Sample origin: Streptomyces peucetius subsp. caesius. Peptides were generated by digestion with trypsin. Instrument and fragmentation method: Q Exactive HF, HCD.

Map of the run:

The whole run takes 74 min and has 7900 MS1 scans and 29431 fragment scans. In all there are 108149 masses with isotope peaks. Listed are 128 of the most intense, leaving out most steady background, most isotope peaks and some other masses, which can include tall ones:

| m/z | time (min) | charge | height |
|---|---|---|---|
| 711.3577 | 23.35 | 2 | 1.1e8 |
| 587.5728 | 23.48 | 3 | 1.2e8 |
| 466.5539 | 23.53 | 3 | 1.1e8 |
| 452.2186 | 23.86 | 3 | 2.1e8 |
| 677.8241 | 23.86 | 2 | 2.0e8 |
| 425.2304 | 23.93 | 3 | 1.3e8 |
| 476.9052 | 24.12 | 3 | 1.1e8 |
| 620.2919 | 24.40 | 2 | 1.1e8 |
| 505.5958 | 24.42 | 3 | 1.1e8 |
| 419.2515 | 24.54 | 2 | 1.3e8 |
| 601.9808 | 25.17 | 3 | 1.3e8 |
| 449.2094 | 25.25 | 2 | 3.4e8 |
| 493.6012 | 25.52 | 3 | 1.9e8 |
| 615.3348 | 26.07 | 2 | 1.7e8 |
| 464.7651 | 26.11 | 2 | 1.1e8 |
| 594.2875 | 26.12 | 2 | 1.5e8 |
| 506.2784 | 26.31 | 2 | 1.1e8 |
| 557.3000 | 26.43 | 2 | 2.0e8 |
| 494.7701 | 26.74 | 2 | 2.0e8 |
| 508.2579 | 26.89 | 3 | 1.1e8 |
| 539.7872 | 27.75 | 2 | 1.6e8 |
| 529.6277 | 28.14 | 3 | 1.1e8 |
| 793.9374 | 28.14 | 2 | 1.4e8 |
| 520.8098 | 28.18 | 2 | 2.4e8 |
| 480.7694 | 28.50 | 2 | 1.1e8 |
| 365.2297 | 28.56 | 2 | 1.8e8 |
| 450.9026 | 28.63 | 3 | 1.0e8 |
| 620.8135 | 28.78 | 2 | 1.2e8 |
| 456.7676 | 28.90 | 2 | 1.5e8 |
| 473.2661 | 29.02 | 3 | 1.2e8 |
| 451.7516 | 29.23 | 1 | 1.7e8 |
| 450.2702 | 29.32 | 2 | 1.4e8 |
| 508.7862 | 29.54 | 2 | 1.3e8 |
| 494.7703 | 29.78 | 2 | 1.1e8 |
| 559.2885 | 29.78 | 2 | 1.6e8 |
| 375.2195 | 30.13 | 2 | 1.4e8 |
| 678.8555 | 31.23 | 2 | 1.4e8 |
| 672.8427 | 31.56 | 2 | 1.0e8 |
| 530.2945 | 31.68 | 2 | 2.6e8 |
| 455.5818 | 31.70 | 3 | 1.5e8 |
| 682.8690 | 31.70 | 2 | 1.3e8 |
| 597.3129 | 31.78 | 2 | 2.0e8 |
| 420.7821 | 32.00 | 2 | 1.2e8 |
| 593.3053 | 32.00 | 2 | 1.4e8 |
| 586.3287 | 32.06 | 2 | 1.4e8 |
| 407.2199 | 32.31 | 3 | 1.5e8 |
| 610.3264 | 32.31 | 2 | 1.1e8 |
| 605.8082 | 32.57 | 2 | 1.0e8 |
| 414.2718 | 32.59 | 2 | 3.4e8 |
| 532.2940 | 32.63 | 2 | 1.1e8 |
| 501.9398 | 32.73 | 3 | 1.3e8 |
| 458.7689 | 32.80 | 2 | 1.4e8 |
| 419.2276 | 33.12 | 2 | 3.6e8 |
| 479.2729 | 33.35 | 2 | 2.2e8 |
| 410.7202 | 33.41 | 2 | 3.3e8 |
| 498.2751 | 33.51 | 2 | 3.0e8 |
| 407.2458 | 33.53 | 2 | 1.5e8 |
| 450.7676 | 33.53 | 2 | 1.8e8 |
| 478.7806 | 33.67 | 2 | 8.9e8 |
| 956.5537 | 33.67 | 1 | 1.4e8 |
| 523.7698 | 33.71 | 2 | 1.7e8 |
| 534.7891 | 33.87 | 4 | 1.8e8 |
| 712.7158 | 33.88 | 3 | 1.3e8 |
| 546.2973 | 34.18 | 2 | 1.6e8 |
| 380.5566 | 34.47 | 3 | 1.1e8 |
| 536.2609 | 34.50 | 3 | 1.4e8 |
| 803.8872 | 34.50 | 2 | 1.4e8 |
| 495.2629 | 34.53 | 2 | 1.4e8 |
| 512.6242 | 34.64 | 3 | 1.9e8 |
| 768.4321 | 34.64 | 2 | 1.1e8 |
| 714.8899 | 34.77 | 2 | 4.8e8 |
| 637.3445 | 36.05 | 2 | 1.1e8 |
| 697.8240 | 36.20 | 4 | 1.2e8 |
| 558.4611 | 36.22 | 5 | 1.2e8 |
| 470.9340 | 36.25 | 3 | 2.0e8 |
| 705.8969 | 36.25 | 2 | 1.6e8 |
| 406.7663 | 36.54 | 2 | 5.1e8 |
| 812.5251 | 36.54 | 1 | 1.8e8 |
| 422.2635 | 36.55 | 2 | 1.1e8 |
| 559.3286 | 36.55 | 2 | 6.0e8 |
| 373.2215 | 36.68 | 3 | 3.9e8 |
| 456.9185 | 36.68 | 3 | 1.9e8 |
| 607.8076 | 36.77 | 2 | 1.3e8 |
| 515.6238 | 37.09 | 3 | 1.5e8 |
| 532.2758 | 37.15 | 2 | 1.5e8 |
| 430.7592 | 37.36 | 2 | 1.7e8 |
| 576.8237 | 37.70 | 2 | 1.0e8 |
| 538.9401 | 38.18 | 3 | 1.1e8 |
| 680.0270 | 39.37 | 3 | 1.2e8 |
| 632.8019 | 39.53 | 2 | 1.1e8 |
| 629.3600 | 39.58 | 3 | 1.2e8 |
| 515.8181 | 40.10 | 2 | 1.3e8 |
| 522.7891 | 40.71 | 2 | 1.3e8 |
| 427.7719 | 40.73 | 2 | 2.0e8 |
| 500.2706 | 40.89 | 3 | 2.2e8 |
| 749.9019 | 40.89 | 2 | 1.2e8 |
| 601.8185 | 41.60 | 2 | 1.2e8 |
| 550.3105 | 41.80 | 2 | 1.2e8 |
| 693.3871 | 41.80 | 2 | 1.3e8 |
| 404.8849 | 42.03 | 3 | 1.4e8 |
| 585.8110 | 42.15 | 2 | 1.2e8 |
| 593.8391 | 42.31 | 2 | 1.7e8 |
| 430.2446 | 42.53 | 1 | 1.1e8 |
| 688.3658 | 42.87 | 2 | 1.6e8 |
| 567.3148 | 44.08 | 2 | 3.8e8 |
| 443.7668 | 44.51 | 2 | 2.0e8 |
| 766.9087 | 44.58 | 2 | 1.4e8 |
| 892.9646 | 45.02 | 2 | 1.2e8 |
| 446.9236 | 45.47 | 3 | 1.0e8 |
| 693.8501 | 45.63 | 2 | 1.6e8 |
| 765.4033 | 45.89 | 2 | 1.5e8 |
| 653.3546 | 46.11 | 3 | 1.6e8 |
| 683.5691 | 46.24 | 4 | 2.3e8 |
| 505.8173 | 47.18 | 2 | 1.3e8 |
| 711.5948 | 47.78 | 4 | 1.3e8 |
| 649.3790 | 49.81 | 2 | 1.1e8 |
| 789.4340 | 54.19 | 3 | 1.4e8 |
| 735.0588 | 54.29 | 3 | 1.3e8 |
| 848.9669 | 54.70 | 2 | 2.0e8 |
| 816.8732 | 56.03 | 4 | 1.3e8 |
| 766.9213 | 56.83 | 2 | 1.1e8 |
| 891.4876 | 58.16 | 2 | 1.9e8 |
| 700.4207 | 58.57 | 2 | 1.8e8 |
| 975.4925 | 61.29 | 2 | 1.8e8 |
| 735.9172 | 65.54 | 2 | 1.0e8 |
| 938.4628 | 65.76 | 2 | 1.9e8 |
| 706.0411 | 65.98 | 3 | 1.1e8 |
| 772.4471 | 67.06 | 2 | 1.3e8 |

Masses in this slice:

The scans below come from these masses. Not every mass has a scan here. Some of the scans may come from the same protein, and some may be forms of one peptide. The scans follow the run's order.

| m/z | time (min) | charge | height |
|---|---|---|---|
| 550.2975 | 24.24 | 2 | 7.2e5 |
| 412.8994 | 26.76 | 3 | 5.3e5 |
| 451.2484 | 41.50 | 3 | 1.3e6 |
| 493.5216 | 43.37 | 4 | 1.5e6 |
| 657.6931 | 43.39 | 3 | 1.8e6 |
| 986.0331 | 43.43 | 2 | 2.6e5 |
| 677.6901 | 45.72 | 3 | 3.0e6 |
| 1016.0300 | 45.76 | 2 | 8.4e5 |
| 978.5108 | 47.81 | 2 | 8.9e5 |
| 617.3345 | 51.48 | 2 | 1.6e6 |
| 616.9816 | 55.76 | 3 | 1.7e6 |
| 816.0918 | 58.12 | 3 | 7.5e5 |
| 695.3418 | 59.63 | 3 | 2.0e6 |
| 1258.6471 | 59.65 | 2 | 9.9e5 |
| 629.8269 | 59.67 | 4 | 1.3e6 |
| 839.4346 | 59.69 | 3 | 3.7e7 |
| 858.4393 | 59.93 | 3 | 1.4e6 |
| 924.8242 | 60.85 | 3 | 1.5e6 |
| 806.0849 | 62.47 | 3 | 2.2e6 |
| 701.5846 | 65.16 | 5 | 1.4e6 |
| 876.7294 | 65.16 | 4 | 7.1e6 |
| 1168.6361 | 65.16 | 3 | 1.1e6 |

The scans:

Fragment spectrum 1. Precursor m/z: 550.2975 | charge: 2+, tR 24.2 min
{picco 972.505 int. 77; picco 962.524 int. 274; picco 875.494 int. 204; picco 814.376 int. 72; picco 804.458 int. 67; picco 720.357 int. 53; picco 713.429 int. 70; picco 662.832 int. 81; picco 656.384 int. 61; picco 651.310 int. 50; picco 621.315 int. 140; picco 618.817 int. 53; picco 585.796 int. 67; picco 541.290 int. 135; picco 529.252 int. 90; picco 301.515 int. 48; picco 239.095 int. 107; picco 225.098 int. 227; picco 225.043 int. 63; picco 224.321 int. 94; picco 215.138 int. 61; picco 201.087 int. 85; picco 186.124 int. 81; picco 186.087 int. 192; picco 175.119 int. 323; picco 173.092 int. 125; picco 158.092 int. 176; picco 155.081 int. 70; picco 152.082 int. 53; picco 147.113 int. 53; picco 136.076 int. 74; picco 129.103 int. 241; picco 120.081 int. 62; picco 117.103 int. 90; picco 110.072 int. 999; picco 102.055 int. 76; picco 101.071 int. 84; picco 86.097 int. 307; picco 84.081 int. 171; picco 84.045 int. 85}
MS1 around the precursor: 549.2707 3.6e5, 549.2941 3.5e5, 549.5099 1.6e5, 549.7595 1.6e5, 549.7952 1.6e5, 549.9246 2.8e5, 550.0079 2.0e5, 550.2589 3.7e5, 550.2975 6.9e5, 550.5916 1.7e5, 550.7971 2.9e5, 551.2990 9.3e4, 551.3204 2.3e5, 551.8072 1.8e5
Peak assignments: 175.119 (y1) | 804.458 (y7) | 875.494 (y8) | 962.524 (y9) | 225.098 (b2) | 158.092 (y1-NH3) | 541.290 (precursor-H2O 2+) | 155.081 (internal AT-H2O) | 173.092 (internal AT) | 215.138 (internal LT) | 86.097 (imm L/I) | 110.072 (imm H)
Interpretation: HSATNSLLTR
Match probability: 90%

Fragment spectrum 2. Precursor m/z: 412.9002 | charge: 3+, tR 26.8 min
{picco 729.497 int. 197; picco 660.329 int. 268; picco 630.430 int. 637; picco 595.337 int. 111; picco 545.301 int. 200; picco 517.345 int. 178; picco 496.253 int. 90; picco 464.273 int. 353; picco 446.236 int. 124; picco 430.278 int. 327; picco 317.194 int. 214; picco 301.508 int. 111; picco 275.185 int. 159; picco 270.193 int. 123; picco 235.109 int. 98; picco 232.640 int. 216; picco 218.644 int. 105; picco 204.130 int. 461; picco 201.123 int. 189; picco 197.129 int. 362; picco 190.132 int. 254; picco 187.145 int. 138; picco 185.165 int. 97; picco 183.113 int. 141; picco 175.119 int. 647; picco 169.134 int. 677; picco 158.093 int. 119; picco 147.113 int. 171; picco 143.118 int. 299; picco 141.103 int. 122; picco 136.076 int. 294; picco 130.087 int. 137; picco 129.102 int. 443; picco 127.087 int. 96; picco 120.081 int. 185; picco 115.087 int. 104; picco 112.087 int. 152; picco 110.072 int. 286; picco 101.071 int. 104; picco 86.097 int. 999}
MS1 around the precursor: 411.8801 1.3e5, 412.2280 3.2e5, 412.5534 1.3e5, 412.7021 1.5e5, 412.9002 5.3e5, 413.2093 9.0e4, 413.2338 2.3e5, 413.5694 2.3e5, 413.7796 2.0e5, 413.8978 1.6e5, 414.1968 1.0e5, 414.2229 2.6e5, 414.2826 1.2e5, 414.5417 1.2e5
Peak assignments: 175.119 (y1) | 317.194 (y3) | 430.278 (y4) | 545.301 (y5) | 660.329 (y6) | 270.193 (b2) | 204.130 (b3 2+) | 464.273 (b4) | 232.640 (b4 2+) | 158.093 (y1-NH3) | 127.087 (b2-NH3 2+) | 86.097 (imm L/I) | 110.072 (imm H) | 112.087 (imm R-NH3)
Interpretation: RLHGLN[Deamidated]DIAAR
Match probability: 98%

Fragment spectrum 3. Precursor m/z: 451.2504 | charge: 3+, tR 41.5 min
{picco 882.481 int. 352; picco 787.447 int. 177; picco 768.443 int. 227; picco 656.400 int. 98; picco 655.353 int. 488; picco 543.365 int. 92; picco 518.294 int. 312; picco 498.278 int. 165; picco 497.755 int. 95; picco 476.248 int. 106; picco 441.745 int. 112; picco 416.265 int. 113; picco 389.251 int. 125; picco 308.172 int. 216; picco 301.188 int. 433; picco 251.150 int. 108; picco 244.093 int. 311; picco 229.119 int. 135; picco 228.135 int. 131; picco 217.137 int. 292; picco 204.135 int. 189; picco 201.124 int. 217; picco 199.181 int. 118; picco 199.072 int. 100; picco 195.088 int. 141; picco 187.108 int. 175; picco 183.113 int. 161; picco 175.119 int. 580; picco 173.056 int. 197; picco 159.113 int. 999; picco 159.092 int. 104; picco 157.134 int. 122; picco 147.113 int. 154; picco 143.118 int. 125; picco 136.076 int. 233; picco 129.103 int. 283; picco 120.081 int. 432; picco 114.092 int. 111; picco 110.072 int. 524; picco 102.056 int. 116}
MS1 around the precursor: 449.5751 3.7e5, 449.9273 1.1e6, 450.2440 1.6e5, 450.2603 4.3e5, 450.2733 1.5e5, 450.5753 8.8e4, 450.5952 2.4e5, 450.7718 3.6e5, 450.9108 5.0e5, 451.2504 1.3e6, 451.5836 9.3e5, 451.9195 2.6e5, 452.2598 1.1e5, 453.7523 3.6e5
Peak assignments: 175.119 (y1) | 389.251 (y3) | 518.294 (y4) | 655.353 (y5) | 768.443 (y6) | 882.481 (y7) | 441.745 (y7 2+) | 229.119 (b2) | 201.124 (a2) | 244.093 (internal DGA) | 102.056 (imm E) | 110.072 (imm H)
Interpretation: IDGALNLHELTR
Match probability: 99%

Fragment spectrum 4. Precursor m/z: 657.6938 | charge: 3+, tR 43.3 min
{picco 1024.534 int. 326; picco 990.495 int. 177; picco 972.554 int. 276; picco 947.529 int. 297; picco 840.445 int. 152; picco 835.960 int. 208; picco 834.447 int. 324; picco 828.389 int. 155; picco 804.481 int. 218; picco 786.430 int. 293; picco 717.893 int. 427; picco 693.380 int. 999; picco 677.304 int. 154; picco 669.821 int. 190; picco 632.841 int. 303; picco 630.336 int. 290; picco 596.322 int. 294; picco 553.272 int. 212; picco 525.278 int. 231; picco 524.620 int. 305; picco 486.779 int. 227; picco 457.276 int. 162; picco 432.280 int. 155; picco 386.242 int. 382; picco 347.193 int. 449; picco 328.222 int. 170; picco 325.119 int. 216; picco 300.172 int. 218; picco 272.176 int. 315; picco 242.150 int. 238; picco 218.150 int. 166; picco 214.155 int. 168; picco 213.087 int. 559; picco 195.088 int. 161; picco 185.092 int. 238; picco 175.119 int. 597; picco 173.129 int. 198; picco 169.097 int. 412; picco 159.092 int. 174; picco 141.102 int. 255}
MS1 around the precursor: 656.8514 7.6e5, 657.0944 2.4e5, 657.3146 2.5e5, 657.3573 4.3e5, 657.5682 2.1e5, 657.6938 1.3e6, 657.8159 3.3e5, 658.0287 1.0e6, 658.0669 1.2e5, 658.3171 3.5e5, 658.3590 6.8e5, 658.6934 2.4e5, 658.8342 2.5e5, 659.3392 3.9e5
Peak assignments: 175.119 (y1) | 596.322 (y6) | 693.380 (y7) | 347.193 (y7 2+) | 840.445 (y8) | 1024.534 (y10) | 553.272 (b5) | 834.447 (b8) | 947.529 (b9) | 173.129 (a2) | 525.278 (a5)
Interpretation: TVNTHPALLPSFPGAHGVR
Match probability: 90%

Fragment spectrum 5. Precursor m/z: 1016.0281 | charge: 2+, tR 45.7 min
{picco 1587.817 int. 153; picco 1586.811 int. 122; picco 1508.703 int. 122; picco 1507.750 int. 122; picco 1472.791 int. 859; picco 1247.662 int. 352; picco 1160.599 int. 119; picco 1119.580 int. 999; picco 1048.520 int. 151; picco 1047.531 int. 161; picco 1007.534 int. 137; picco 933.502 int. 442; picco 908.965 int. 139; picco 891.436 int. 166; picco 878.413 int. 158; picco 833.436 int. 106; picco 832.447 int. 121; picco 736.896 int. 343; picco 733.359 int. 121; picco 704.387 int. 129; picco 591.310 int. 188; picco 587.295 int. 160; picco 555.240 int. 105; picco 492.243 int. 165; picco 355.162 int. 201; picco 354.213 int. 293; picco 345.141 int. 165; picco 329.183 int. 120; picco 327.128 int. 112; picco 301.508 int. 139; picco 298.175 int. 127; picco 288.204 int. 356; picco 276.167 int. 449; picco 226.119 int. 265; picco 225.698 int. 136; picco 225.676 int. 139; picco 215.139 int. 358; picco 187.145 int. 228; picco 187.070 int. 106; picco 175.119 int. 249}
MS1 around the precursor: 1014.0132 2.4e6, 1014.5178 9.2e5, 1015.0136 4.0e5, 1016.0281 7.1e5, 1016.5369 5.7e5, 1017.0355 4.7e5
Peak assignments: 175.119 (y1) | 288.204 (y2) | 591.310 (y5) | 704.387 (y6) | 832.447 (y7) | 933.502 (y8) | 1119.580 (y9) | 1247.662 (y10) | 1472.791 (y12) | 736.896 (y12 2+) | 908.965 (y15 2+) | 215.139 (b2) | 298.175 (b3-H2O) | 187.145 (a2) | 226.119 (internal PQ) | 327.128 (internal TEN-H2O) | 329.183 (internal QLS) | 345.141 (internal TEN) | 354.213 (internal PQK)
Interpretation: TLTENPQKWTQLSSEIR
Match probability: 99%

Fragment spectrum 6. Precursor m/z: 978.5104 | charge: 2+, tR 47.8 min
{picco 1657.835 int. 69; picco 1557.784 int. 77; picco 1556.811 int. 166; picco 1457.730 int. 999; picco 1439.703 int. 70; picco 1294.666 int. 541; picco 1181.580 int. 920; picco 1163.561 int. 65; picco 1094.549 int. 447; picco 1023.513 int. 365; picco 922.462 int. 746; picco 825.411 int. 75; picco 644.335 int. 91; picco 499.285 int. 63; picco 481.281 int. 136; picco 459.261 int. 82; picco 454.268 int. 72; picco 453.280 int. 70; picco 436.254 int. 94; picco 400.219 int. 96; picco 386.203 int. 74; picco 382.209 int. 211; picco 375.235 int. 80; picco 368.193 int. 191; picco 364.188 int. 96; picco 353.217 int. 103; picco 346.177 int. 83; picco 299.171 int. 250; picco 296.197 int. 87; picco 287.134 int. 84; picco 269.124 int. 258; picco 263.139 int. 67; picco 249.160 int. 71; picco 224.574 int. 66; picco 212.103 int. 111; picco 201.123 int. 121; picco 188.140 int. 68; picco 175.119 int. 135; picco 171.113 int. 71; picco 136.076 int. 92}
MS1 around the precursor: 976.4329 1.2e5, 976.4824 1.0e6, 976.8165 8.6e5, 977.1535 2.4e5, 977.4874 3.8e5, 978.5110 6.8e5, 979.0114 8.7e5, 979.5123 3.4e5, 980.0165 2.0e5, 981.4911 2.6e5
Peak assignments: 175.119 (y1) | 375.235 (y3) | 825.411 (y7) | 922.462 (y8) | 1023.513 (y9) | 1094.549 (y10) | 1181.580 (y11) | 1294.666 (y12) | 1457.730 (y13) | 1657.835 (y15) | 171.113 (b2) | 299.171 (b3) | 400.219 (b4) | 499.285 (b5) | 1163.561 (y11-H2O) | 382.209 (b4-H2O) | 481.281 (b5-H2O) | 644.335 (b6-H2O) | 201.123 (internal TV) | 263.139 (internal VY) | 269.124 (internal GQT-H2O) | 287.134 (internal GQT) | 346.177 (internal TVY-H2O) | 364.188 (internal TVY) | 386.203 (internal GQTV) | 136.076 (imm Y)
Interpretation: IGQTVYLSATPGTYELSR
Match probability: 99%

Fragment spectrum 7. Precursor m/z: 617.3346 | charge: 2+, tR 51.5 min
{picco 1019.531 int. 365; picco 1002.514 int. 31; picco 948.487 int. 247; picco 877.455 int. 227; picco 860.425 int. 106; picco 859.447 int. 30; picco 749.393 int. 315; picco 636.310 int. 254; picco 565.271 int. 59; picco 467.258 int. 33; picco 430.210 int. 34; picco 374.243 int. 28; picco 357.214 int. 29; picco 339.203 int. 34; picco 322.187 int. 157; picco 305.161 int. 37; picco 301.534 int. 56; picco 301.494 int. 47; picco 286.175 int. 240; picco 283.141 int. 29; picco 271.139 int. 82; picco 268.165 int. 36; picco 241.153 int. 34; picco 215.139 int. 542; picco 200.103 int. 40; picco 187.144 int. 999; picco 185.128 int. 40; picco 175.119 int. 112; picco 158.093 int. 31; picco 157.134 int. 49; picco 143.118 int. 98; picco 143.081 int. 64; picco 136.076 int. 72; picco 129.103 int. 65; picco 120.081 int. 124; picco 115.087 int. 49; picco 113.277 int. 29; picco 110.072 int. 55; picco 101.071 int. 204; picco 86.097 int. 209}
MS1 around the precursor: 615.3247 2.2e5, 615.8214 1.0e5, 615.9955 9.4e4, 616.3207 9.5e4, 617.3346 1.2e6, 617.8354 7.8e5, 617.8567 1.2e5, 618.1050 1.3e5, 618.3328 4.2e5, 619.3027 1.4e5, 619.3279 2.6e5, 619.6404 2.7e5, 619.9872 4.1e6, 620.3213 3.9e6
Peak assignments: 175.119 (y1) | 322.187 (y2) | 565.271 (y4) | 636.310 (y5) | 749.393 (y6) | 877.455 (y7) | 948.487 (y8) | 1019.531 (y9) | 215.139 (b2) | 286.175 (b3) | 357.214 (b4) | 158.093 (y1-NH3) | 305.161 (y2-NH3) | 859.447 (y7-H2O) | 860.425 (y7-NH3) | 268.165 (b3-H2O) | 339.203 (b4-H2O) | 467.258 (b5-H2O) | 187.144 (a2) | 115.087 (internal AA-CO) | 143.081 (internal AA) | 157.134 (internal LA-CO) | 185.128 (internal LA) | 200.103 (internal AQ) | 271.139 (internal AAQ) | 86.097 (imm L/I) | 101.071 (imm Q) | 120.081 (imm F)
Interpretation: TLAAQLANEFR
Match probability: 99%

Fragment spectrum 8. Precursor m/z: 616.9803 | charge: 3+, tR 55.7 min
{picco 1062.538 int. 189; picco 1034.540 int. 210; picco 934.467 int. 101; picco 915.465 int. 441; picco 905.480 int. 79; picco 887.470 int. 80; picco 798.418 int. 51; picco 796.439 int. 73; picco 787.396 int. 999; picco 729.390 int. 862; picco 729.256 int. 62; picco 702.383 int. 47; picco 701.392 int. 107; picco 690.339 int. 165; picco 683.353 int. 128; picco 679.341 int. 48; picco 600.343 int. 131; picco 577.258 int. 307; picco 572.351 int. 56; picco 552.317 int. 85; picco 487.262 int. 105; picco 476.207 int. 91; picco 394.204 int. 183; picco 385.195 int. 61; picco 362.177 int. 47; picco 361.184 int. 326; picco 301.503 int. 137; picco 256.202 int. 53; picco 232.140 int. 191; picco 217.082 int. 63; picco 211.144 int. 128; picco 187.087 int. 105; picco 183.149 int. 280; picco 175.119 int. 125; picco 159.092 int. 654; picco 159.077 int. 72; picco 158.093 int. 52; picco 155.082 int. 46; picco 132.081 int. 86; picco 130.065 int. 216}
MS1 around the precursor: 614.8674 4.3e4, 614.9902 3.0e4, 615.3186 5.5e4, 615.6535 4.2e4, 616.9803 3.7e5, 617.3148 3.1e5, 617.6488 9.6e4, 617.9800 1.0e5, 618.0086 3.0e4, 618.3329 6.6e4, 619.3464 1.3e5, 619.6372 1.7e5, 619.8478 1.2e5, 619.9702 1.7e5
Peak assignments: 175.119 (y1) | 232.140 (y2) | 361.184 (y3) | 476.207 (y4) | 577.258 (y5) | 690.339 (y6) | 787.396 (y7) | 394.204 (y7 2+) | 934.467 (y8) | 158.093 (b3 2+) | 487.262 (b5) | 600.343 (b6) | 729.390 (b7) | 915.465 (b8) | 1062.538 (b9) | 385.195 (y7-H2O 2+) | 572.351 (a6) | 701.392 (a7) | 887.470 (a8) | 1034.540 (a9) | 159.077 (internal TG) | 183.149 (internal PL-CO) | 211.144 (internal PL) | 217.082 (internal TD) | 159.092 (imm W)
Interpretation: RTGATLEWFPLTDEGR
Match probability: 99%

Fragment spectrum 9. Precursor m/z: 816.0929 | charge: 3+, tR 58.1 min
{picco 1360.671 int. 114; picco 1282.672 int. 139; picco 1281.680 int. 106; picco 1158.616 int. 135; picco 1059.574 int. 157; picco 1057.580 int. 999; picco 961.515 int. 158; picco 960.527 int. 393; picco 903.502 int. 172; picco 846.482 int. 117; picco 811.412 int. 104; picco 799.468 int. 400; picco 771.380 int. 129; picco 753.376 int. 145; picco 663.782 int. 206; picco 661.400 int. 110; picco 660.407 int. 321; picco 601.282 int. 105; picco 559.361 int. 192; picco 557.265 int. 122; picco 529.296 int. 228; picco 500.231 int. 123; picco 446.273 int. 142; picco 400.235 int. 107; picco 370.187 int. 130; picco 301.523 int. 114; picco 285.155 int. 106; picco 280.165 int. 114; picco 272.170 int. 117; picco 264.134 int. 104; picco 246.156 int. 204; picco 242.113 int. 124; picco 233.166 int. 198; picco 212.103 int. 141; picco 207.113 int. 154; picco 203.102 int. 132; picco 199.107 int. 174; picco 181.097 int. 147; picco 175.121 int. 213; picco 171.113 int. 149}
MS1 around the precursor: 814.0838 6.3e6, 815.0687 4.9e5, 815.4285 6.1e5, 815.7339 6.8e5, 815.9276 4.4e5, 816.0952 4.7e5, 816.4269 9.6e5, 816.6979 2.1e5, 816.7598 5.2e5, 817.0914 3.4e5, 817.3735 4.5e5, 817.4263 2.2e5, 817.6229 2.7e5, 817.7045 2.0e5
Peak assignments: 175.121 (y1) | 246.156 (y2) | 446.273 (y4) | 559.361 (y5) | 660.407 (y6) | 846.482 (y7) | 903.502 (y8) | 960.527 (y9) | 1057.580 (y10) | 529.296 (y10 2+) | 1158.616 (y11) | 1360.671 (y13) | 203.102 (b2) | 242.113 (b3-H2O) | 557.265 (b6-H2O) | 771.380 (b8-H2O) | 171.113 (internal VA) | 181.097 (internal TP-H2O) | 199.107 (internal TP) | 212.103 (internal PGG) | 601.282 (internal PTVSDT)
Interpretation: TTGVDTLTPTVSDTPGGWTLTVAR
Match probability: 99%

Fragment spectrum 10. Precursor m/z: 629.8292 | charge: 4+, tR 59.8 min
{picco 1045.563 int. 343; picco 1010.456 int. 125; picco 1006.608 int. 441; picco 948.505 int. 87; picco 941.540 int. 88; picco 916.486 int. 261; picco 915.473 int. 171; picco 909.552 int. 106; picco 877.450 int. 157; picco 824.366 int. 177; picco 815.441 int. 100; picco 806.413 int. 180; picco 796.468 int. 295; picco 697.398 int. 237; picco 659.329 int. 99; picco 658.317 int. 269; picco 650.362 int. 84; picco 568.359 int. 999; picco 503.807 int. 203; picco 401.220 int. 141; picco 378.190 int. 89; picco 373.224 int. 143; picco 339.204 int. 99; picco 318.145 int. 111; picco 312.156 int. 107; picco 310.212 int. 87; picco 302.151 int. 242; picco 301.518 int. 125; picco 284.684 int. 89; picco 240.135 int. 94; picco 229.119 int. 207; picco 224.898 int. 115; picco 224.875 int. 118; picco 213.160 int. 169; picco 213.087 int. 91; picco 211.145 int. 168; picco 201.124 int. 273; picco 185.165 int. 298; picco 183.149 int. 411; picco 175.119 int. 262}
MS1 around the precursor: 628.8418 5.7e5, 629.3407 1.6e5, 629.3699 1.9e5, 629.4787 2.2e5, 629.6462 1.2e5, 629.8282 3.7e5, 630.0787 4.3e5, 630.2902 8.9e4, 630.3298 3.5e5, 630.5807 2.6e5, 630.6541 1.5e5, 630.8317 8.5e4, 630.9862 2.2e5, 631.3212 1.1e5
Peak assignments: 175.119 (y1) | 568.359 (y5) | 284.684 (y5 2+) | 697.398 (y6) | 796.468 (y7) | 909.552 (y8) | 1006.608 (y9) | 503.807 (y9 2+) | 302.151 (internal PGF) | 310.212 (internal PIV) | 318.145 (internal GPY) | 401.220 (internal PGFV)
Interpretation: SGYDGPYLPGFVAADPIVEPPAKR
Match probability: 90%

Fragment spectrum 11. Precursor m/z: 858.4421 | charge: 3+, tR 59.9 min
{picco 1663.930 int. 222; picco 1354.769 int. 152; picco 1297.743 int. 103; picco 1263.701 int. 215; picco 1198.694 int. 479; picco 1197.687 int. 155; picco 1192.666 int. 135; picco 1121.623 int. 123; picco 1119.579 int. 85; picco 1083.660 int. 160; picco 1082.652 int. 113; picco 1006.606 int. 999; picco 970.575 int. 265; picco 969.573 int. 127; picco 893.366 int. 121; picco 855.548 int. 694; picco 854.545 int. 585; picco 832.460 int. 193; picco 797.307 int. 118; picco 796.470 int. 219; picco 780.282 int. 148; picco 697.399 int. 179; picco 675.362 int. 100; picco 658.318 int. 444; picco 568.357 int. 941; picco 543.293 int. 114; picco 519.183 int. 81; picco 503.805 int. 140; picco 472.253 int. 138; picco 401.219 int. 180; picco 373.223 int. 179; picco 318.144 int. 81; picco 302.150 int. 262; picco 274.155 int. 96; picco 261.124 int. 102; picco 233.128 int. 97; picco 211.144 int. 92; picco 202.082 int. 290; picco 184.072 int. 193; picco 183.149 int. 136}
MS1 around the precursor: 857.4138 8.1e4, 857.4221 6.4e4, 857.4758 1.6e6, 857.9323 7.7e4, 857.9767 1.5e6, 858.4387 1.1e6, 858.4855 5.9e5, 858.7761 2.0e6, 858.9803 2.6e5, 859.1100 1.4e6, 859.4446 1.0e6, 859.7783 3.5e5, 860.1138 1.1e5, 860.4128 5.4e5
Peak assignments: 568.357 (y5) | 697.399 (y6) | 796.470 (y7) | 1006.606 (y9) | 503.805 (y9 2+) | 1121.623 (y10) | 1192.666 (y11) | 1263.701 (y12) | 1663.930 (y16) | 832.460 (y16 2+) | 202.082 (b2) | 797.307 (b7) | 184.072 (b2-H2O) | 519.183 (b5-H2O) | 183.149 (internal LP-CO) | 211.144 (internal LP) | 233.128 (internal PY-CO) | 261.124 (internal PY) | 302.150 (internal PGF) | 318.144 (internal GPY) | 401.219 (internal PGFV) | 472.253 (internal PGFVA) | 543.293 (internal PGFVAA)
Interpretation: [Carbamidomethyl]-SGYDGPYLPGFVAADPIVEPPAKR
Match probability: 35%
Also possible: something else (confidence 65%)

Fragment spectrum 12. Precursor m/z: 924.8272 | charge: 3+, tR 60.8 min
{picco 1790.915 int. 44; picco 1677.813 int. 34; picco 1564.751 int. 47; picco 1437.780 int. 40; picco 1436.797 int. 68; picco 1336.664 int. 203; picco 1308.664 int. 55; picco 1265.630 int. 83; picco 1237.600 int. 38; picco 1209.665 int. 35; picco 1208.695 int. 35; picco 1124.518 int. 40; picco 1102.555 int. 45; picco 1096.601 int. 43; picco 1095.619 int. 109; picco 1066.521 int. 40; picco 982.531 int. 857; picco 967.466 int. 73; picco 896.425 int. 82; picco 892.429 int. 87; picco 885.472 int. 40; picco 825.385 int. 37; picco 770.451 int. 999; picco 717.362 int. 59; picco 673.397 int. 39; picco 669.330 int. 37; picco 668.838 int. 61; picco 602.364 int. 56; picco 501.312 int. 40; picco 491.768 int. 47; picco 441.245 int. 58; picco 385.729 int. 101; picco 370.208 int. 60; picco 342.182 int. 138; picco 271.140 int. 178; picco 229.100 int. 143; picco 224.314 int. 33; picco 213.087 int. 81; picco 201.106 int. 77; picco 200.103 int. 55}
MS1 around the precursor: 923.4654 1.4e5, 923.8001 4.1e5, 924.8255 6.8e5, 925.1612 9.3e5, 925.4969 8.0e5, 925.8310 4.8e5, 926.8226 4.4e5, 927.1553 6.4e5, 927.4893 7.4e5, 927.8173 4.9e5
Peak assignments: 501.312 (y5) | 602.364 (y6) | 673.397 (y7) | 770.451 (y8) | 385.729 (y8 2+) | 885.472 (y9) | 982.531 (y10) | 491.768 (y10 2+) | 1095.619 (y11) | 1208.695 (y12) | 1436.797 (y14) | 271.140 (b3) | 370.208 (b4) | 441.245 (b5) | 892.429 (b10) | 1102.555 (b12) | 1265.630 (b13) | 1336.664 (b14) | 668.838 (b14 2+) | 717.362 (b15 2+) | 1564.751 (b16) | 1677.813 (b17) | 1790.915 (b18) | 1308.664 (a14) | 200.103 (internal AQ) | 201.106 (internal PM-CO) | 213.087 (internal PD) | 229.100 (internal PM) | 342.182 (internal PML)
Interpretation: AAQVAGGEAHPIYAPMLLPDPATAAALR
Match probability: 99%

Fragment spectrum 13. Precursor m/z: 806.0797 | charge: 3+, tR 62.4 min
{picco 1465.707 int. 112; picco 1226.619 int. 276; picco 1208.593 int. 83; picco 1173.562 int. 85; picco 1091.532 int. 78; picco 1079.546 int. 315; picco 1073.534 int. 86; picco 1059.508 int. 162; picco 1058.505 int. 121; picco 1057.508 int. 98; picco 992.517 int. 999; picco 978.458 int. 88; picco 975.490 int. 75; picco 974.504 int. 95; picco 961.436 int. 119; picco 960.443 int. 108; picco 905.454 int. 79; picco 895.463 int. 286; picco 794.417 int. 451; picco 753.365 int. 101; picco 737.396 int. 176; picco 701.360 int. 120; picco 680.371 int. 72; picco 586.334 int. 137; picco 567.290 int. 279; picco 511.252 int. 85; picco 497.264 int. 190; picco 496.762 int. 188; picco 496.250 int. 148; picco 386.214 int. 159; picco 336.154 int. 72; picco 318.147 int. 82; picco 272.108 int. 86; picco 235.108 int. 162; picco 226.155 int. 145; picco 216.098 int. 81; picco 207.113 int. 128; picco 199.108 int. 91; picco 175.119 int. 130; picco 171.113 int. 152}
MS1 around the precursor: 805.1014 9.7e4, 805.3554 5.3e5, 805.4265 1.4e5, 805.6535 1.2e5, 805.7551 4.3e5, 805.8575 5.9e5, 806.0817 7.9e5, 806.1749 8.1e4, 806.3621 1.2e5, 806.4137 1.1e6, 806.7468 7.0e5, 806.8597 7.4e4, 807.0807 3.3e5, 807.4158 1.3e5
Peak assignments: 175.119 (y1) | 496.250 (y4) | 567.290 (y5) | 680.371 (y6) | 737.396 (y7) | 794.417 (y8) | 895.463 (y9) | 992.517 (y10) | 496.762 (y10 2+) | 1079.546 (y11) | 1226.619 (y12) | 978.458 (b10) | 1091.532 (b11) | 974.504 (y10-H2O) | 975.490 (y10-NH3) | 511.252 (b6-H2O) | 960.443 (b10-H2O) | 961.436 (b10-NH3) | 1073.534 (b11-H2O) | 171.113 (internal GL) | 199.108 (internal PT) | 207.113 (internal FS-CO) | 216.098 (internal NT) | 235.108 (internal FS) | 497.264 (y10 2+ M+1)
Interpretation: AADGTLYNTALVFSPTGGLAASYR
Match probability: 99%

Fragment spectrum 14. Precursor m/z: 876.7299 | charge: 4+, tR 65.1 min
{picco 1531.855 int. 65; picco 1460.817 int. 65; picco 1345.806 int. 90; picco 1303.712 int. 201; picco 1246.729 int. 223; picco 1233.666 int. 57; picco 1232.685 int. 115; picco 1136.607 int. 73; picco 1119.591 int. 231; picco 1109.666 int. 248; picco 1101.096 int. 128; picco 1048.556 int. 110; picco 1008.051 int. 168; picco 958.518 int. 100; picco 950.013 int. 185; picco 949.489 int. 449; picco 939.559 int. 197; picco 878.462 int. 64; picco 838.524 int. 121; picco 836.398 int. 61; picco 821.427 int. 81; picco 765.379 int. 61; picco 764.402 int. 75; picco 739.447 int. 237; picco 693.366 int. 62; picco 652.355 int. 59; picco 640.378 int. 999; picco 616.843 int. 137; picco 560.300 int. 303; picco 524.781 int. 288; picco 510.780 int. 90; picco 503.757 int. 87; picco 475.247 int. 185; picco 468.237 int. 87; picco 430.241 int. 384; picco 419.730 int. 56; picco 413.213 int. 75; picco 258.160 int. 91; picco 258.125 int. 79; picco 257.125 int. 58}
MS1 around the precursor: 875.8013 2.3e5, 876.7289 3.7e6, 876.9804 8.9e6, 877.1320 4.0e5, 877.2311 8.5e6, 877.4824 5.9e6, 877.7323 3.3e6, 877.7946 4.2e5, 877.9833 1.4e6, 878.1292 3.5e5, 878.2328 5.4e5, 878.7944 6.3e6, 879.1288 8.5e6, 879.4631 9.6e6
Peak assignments: 430.241 (y4) | 640.378 (y6) | 739.447 (y7) | 838.524 (y8) | 939.559 (y9) | 1109.666 (y11) | 1246.729 (y12) | 1345.806 (y13) | 1460.817 (y14) | 1531.855 (y15) | 958.518 (y18 2+) | 1008.051 (y19 2+) | 1101.096 (y20 2+) | 1136.607 (y21 2+) | 693.366 (b8) | 764.402 (b9) | 821.427 (b10) | 949.489 (b11) | 475.247 (b11 2+) | 1048.556 (b12) | 524.781 (b12 2+) | 1119.591 (b13) | 560.300 (b13 2+) | 1232.685 (b14) | 616.843 (b14 2+) | 1303.712 (b15) | 652.355 (b15 2+) | 258.160 (y2-H2O) | 413.213 (y4-NH3) | 950.013 (y18-NH3 2+) | 257.125 (internal QQ) | 258.125 (internal AW)
Interpretation: IAAAHGATAGQVALAWVQQQADVHGLTVVPIPGTR
Match probability: 99%

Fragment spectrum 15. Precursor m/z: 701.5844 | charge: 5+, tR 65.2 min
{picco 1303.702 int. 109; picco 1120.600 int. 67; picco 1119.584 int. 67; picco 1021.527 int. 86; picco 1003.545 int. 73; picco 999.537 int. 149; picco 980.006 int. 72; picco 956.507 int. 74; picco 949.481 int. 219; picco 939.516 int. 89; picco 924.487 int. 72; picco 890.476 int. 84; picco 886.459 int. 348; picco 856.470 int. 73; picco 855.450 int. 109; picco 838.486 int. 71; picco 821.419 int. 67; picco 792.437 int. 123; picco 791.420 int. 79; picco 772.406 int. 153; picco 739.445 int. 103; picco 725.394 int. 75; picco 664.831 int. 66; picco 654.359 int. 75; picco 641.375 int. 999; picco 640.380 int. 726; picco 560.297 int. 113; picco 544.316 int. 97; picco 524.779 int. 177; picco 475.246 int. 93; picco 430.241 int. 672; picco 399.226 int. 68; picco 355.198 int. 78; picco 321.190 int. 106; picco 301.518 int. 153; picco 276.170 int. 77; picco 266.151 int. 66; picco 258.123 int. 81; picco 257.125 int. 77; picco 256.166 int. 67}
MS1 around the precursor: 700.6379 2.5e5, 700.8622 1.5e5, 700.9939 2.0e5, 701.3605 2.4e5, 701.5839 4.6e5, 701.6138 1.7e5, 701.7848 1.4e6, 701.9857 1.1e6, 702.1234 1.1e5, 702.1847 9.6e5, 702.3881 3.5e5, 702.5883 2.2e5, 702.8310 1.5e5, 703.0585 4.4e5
Same neutral mass as scan 14, at another charge and at about the same time. Shared peaks include scan 14's b11 2+, b12 2+, b13, b13 2+, b15, y4, y6 and y7.
Peak assignments: 276.170 (y2) | 430.241 (y4) | 640.380 (y6) | 739.445 (y7) | 256.166 (b3) | 821.419 (b10) | 949.481 (b11) | 475.246 (b11 2+) | 524.779 (b12 2+) | 1119.584 (b13) | 560.297 (b13 2+) | 1303.702 (b15) | 999.537 (y19-NH3 2+) | 1120.600 (b23-H2O 2+) | 257.125 (internal QQ) | 258.123 (internal AW)
Interpretation: IAAAHGATAGQVALAWVQQQADVHGLTVVPIPGTR
Match probability: 90%

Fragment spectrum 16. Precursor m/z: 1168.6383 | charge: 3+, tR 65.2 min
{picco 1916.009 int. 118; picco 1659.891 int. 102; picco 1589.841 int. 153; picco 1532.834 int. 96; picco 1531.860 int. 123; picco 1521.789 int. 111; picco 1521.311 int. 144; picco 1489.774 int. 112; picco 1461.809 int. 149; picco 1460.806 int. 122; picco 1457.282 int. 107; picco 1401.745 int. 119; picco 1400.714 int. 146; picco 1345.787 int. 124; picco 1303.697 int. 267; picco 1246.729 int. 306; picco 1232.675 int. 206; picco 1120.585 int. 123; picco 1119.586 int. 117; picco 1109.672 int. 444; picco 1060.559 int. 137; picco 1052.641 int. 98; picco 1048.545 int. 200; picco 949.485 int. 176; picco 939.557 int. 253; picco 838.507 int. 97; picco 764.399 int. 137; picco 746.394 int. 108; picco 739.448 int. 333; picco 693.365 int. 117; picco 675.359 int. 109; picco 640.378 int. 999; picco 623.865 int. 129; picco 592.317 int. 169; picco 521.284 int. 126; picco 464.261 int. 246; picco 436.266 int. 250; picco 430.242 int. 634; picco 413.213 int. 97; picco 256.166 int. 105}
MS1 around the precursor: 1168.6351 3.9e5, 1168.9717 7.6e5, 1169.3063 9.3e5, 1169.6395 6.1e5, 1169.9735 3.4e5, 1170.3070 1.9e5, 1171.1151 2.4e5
Same neutral mass as scan 14, in a different charge state and at about the same time. Shared peaks include that scan's y7, y8, y9, y11, y12, y13, y14 and y15.
Peak assignments: 430.242 (y4) | 640.378 (y6) | 739.448 (y7) | 838.507 (y8) | 939.557 (y9) | 1052.641 (y10) | 1109.672 (y11) | 1246.729 (y12) | 623.865 (y12 2+) | 1345.787 (y13) | 1460.806 (y14) | 1531.860 (y15) | 1659.891 (y16) | 1916.009 (y18) | 256.166 (b3) | 464.261 (b5) | 521.284 (b6) | 592.317 (b7) | 693.365 (b8) | 764.399 (b9) | 949.485 (b11) | 1048.545 (b12) | 1119.586 (b13) | 1232.675 (b14) | 1303.697 (b15) | 1489.774 (b16) | 413.213 (y4-NH3) | 675.359 (b8-H2O) | 746.394 (b9-H2O) | 1120.585 (b23-H2O 2+) | 436.266 (a5) | 1461.809 (y14 M+1)
Interpretation: IAAAHGATAGQVALAWVQQQADVHGLTVVPIPGTR
Match probability: 99%

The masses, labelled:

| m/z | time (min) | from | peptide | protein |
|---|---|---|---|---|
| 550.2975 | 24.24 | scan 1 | HSATNSLLTR | uvrB |
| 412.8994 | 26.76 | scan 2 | RLHGLN[Deamidated]DIAAR | - |
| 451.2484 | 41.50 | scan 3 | IDGALNLHELTR | - |
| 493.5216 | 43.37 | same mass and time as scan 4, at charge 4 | TVNTHPALLPSFPGAHGVR | - |
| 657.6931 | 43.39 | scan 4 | TVNTHPALLPSFPGAHGVR | - |
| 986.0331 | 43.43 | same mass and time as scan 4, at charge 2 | TVNTHPALLPSFPGAHGVR | - |
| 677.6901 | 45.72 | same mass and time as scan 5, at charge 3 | TLTENPQKWTQLSSEIR | - |
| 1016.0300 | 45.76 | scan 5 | TLTENPQKWTQLSSEIR | - |
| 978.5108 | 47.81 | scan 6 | IGQTVYLSATPGTYELSR | uvrB |
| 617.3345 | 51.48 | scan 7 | TLAAQLANEFR | uvrB |
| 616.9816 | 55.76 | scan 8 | RTGATLEWFPLTDEGR | - |
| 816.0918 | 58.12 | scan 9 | TTGVDTLTPTVSDTPGGWTLTVAR | - |
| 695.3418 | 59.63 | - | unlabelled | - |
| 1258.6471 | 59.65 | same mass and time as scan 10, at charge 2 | SGYDGPYLPGFVAADPIVEPPAKR | - |
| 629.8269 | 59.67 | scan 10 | SGYDGPYLPGFVAADPIVEPPAKR | - |
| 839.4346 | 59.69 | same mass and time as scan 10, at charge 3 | SGYDGPYLPGFVAADPIVEPPAKR | - |
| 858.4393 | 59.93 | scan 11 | [Carbamidomethyl]-SGYDGPYLPGFVAADPIVEPPAKR (only a guess) | - |
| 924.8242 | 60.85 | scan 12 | AAQVAGGEAHPIYAPMLLPDPATAAALR | - |
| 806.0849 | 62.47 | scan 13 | AADGTLYNTALVFSPTGGLAASYR | - |
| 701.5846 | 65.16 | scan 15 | IAAAHGATAGQVALAWVQQQADVHGLTVVPIPGTR | - |
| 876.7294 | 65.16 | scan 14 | IAAAHGATAGQVALAWVQQQADVHGLTVVPIPGTR | - |
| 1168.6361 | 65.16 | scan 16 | IAAAHGATAGQVALAWVQQQADVHGLTVVPIPGTR | - |

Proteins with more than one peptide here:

- Scans 1, 6 and 7: 3 peptides of UvrABC system protein B (uvrB, A0ABY6I3G2). These scans cover residues 77-87, 133-142 and 394-411 of its 706 residues.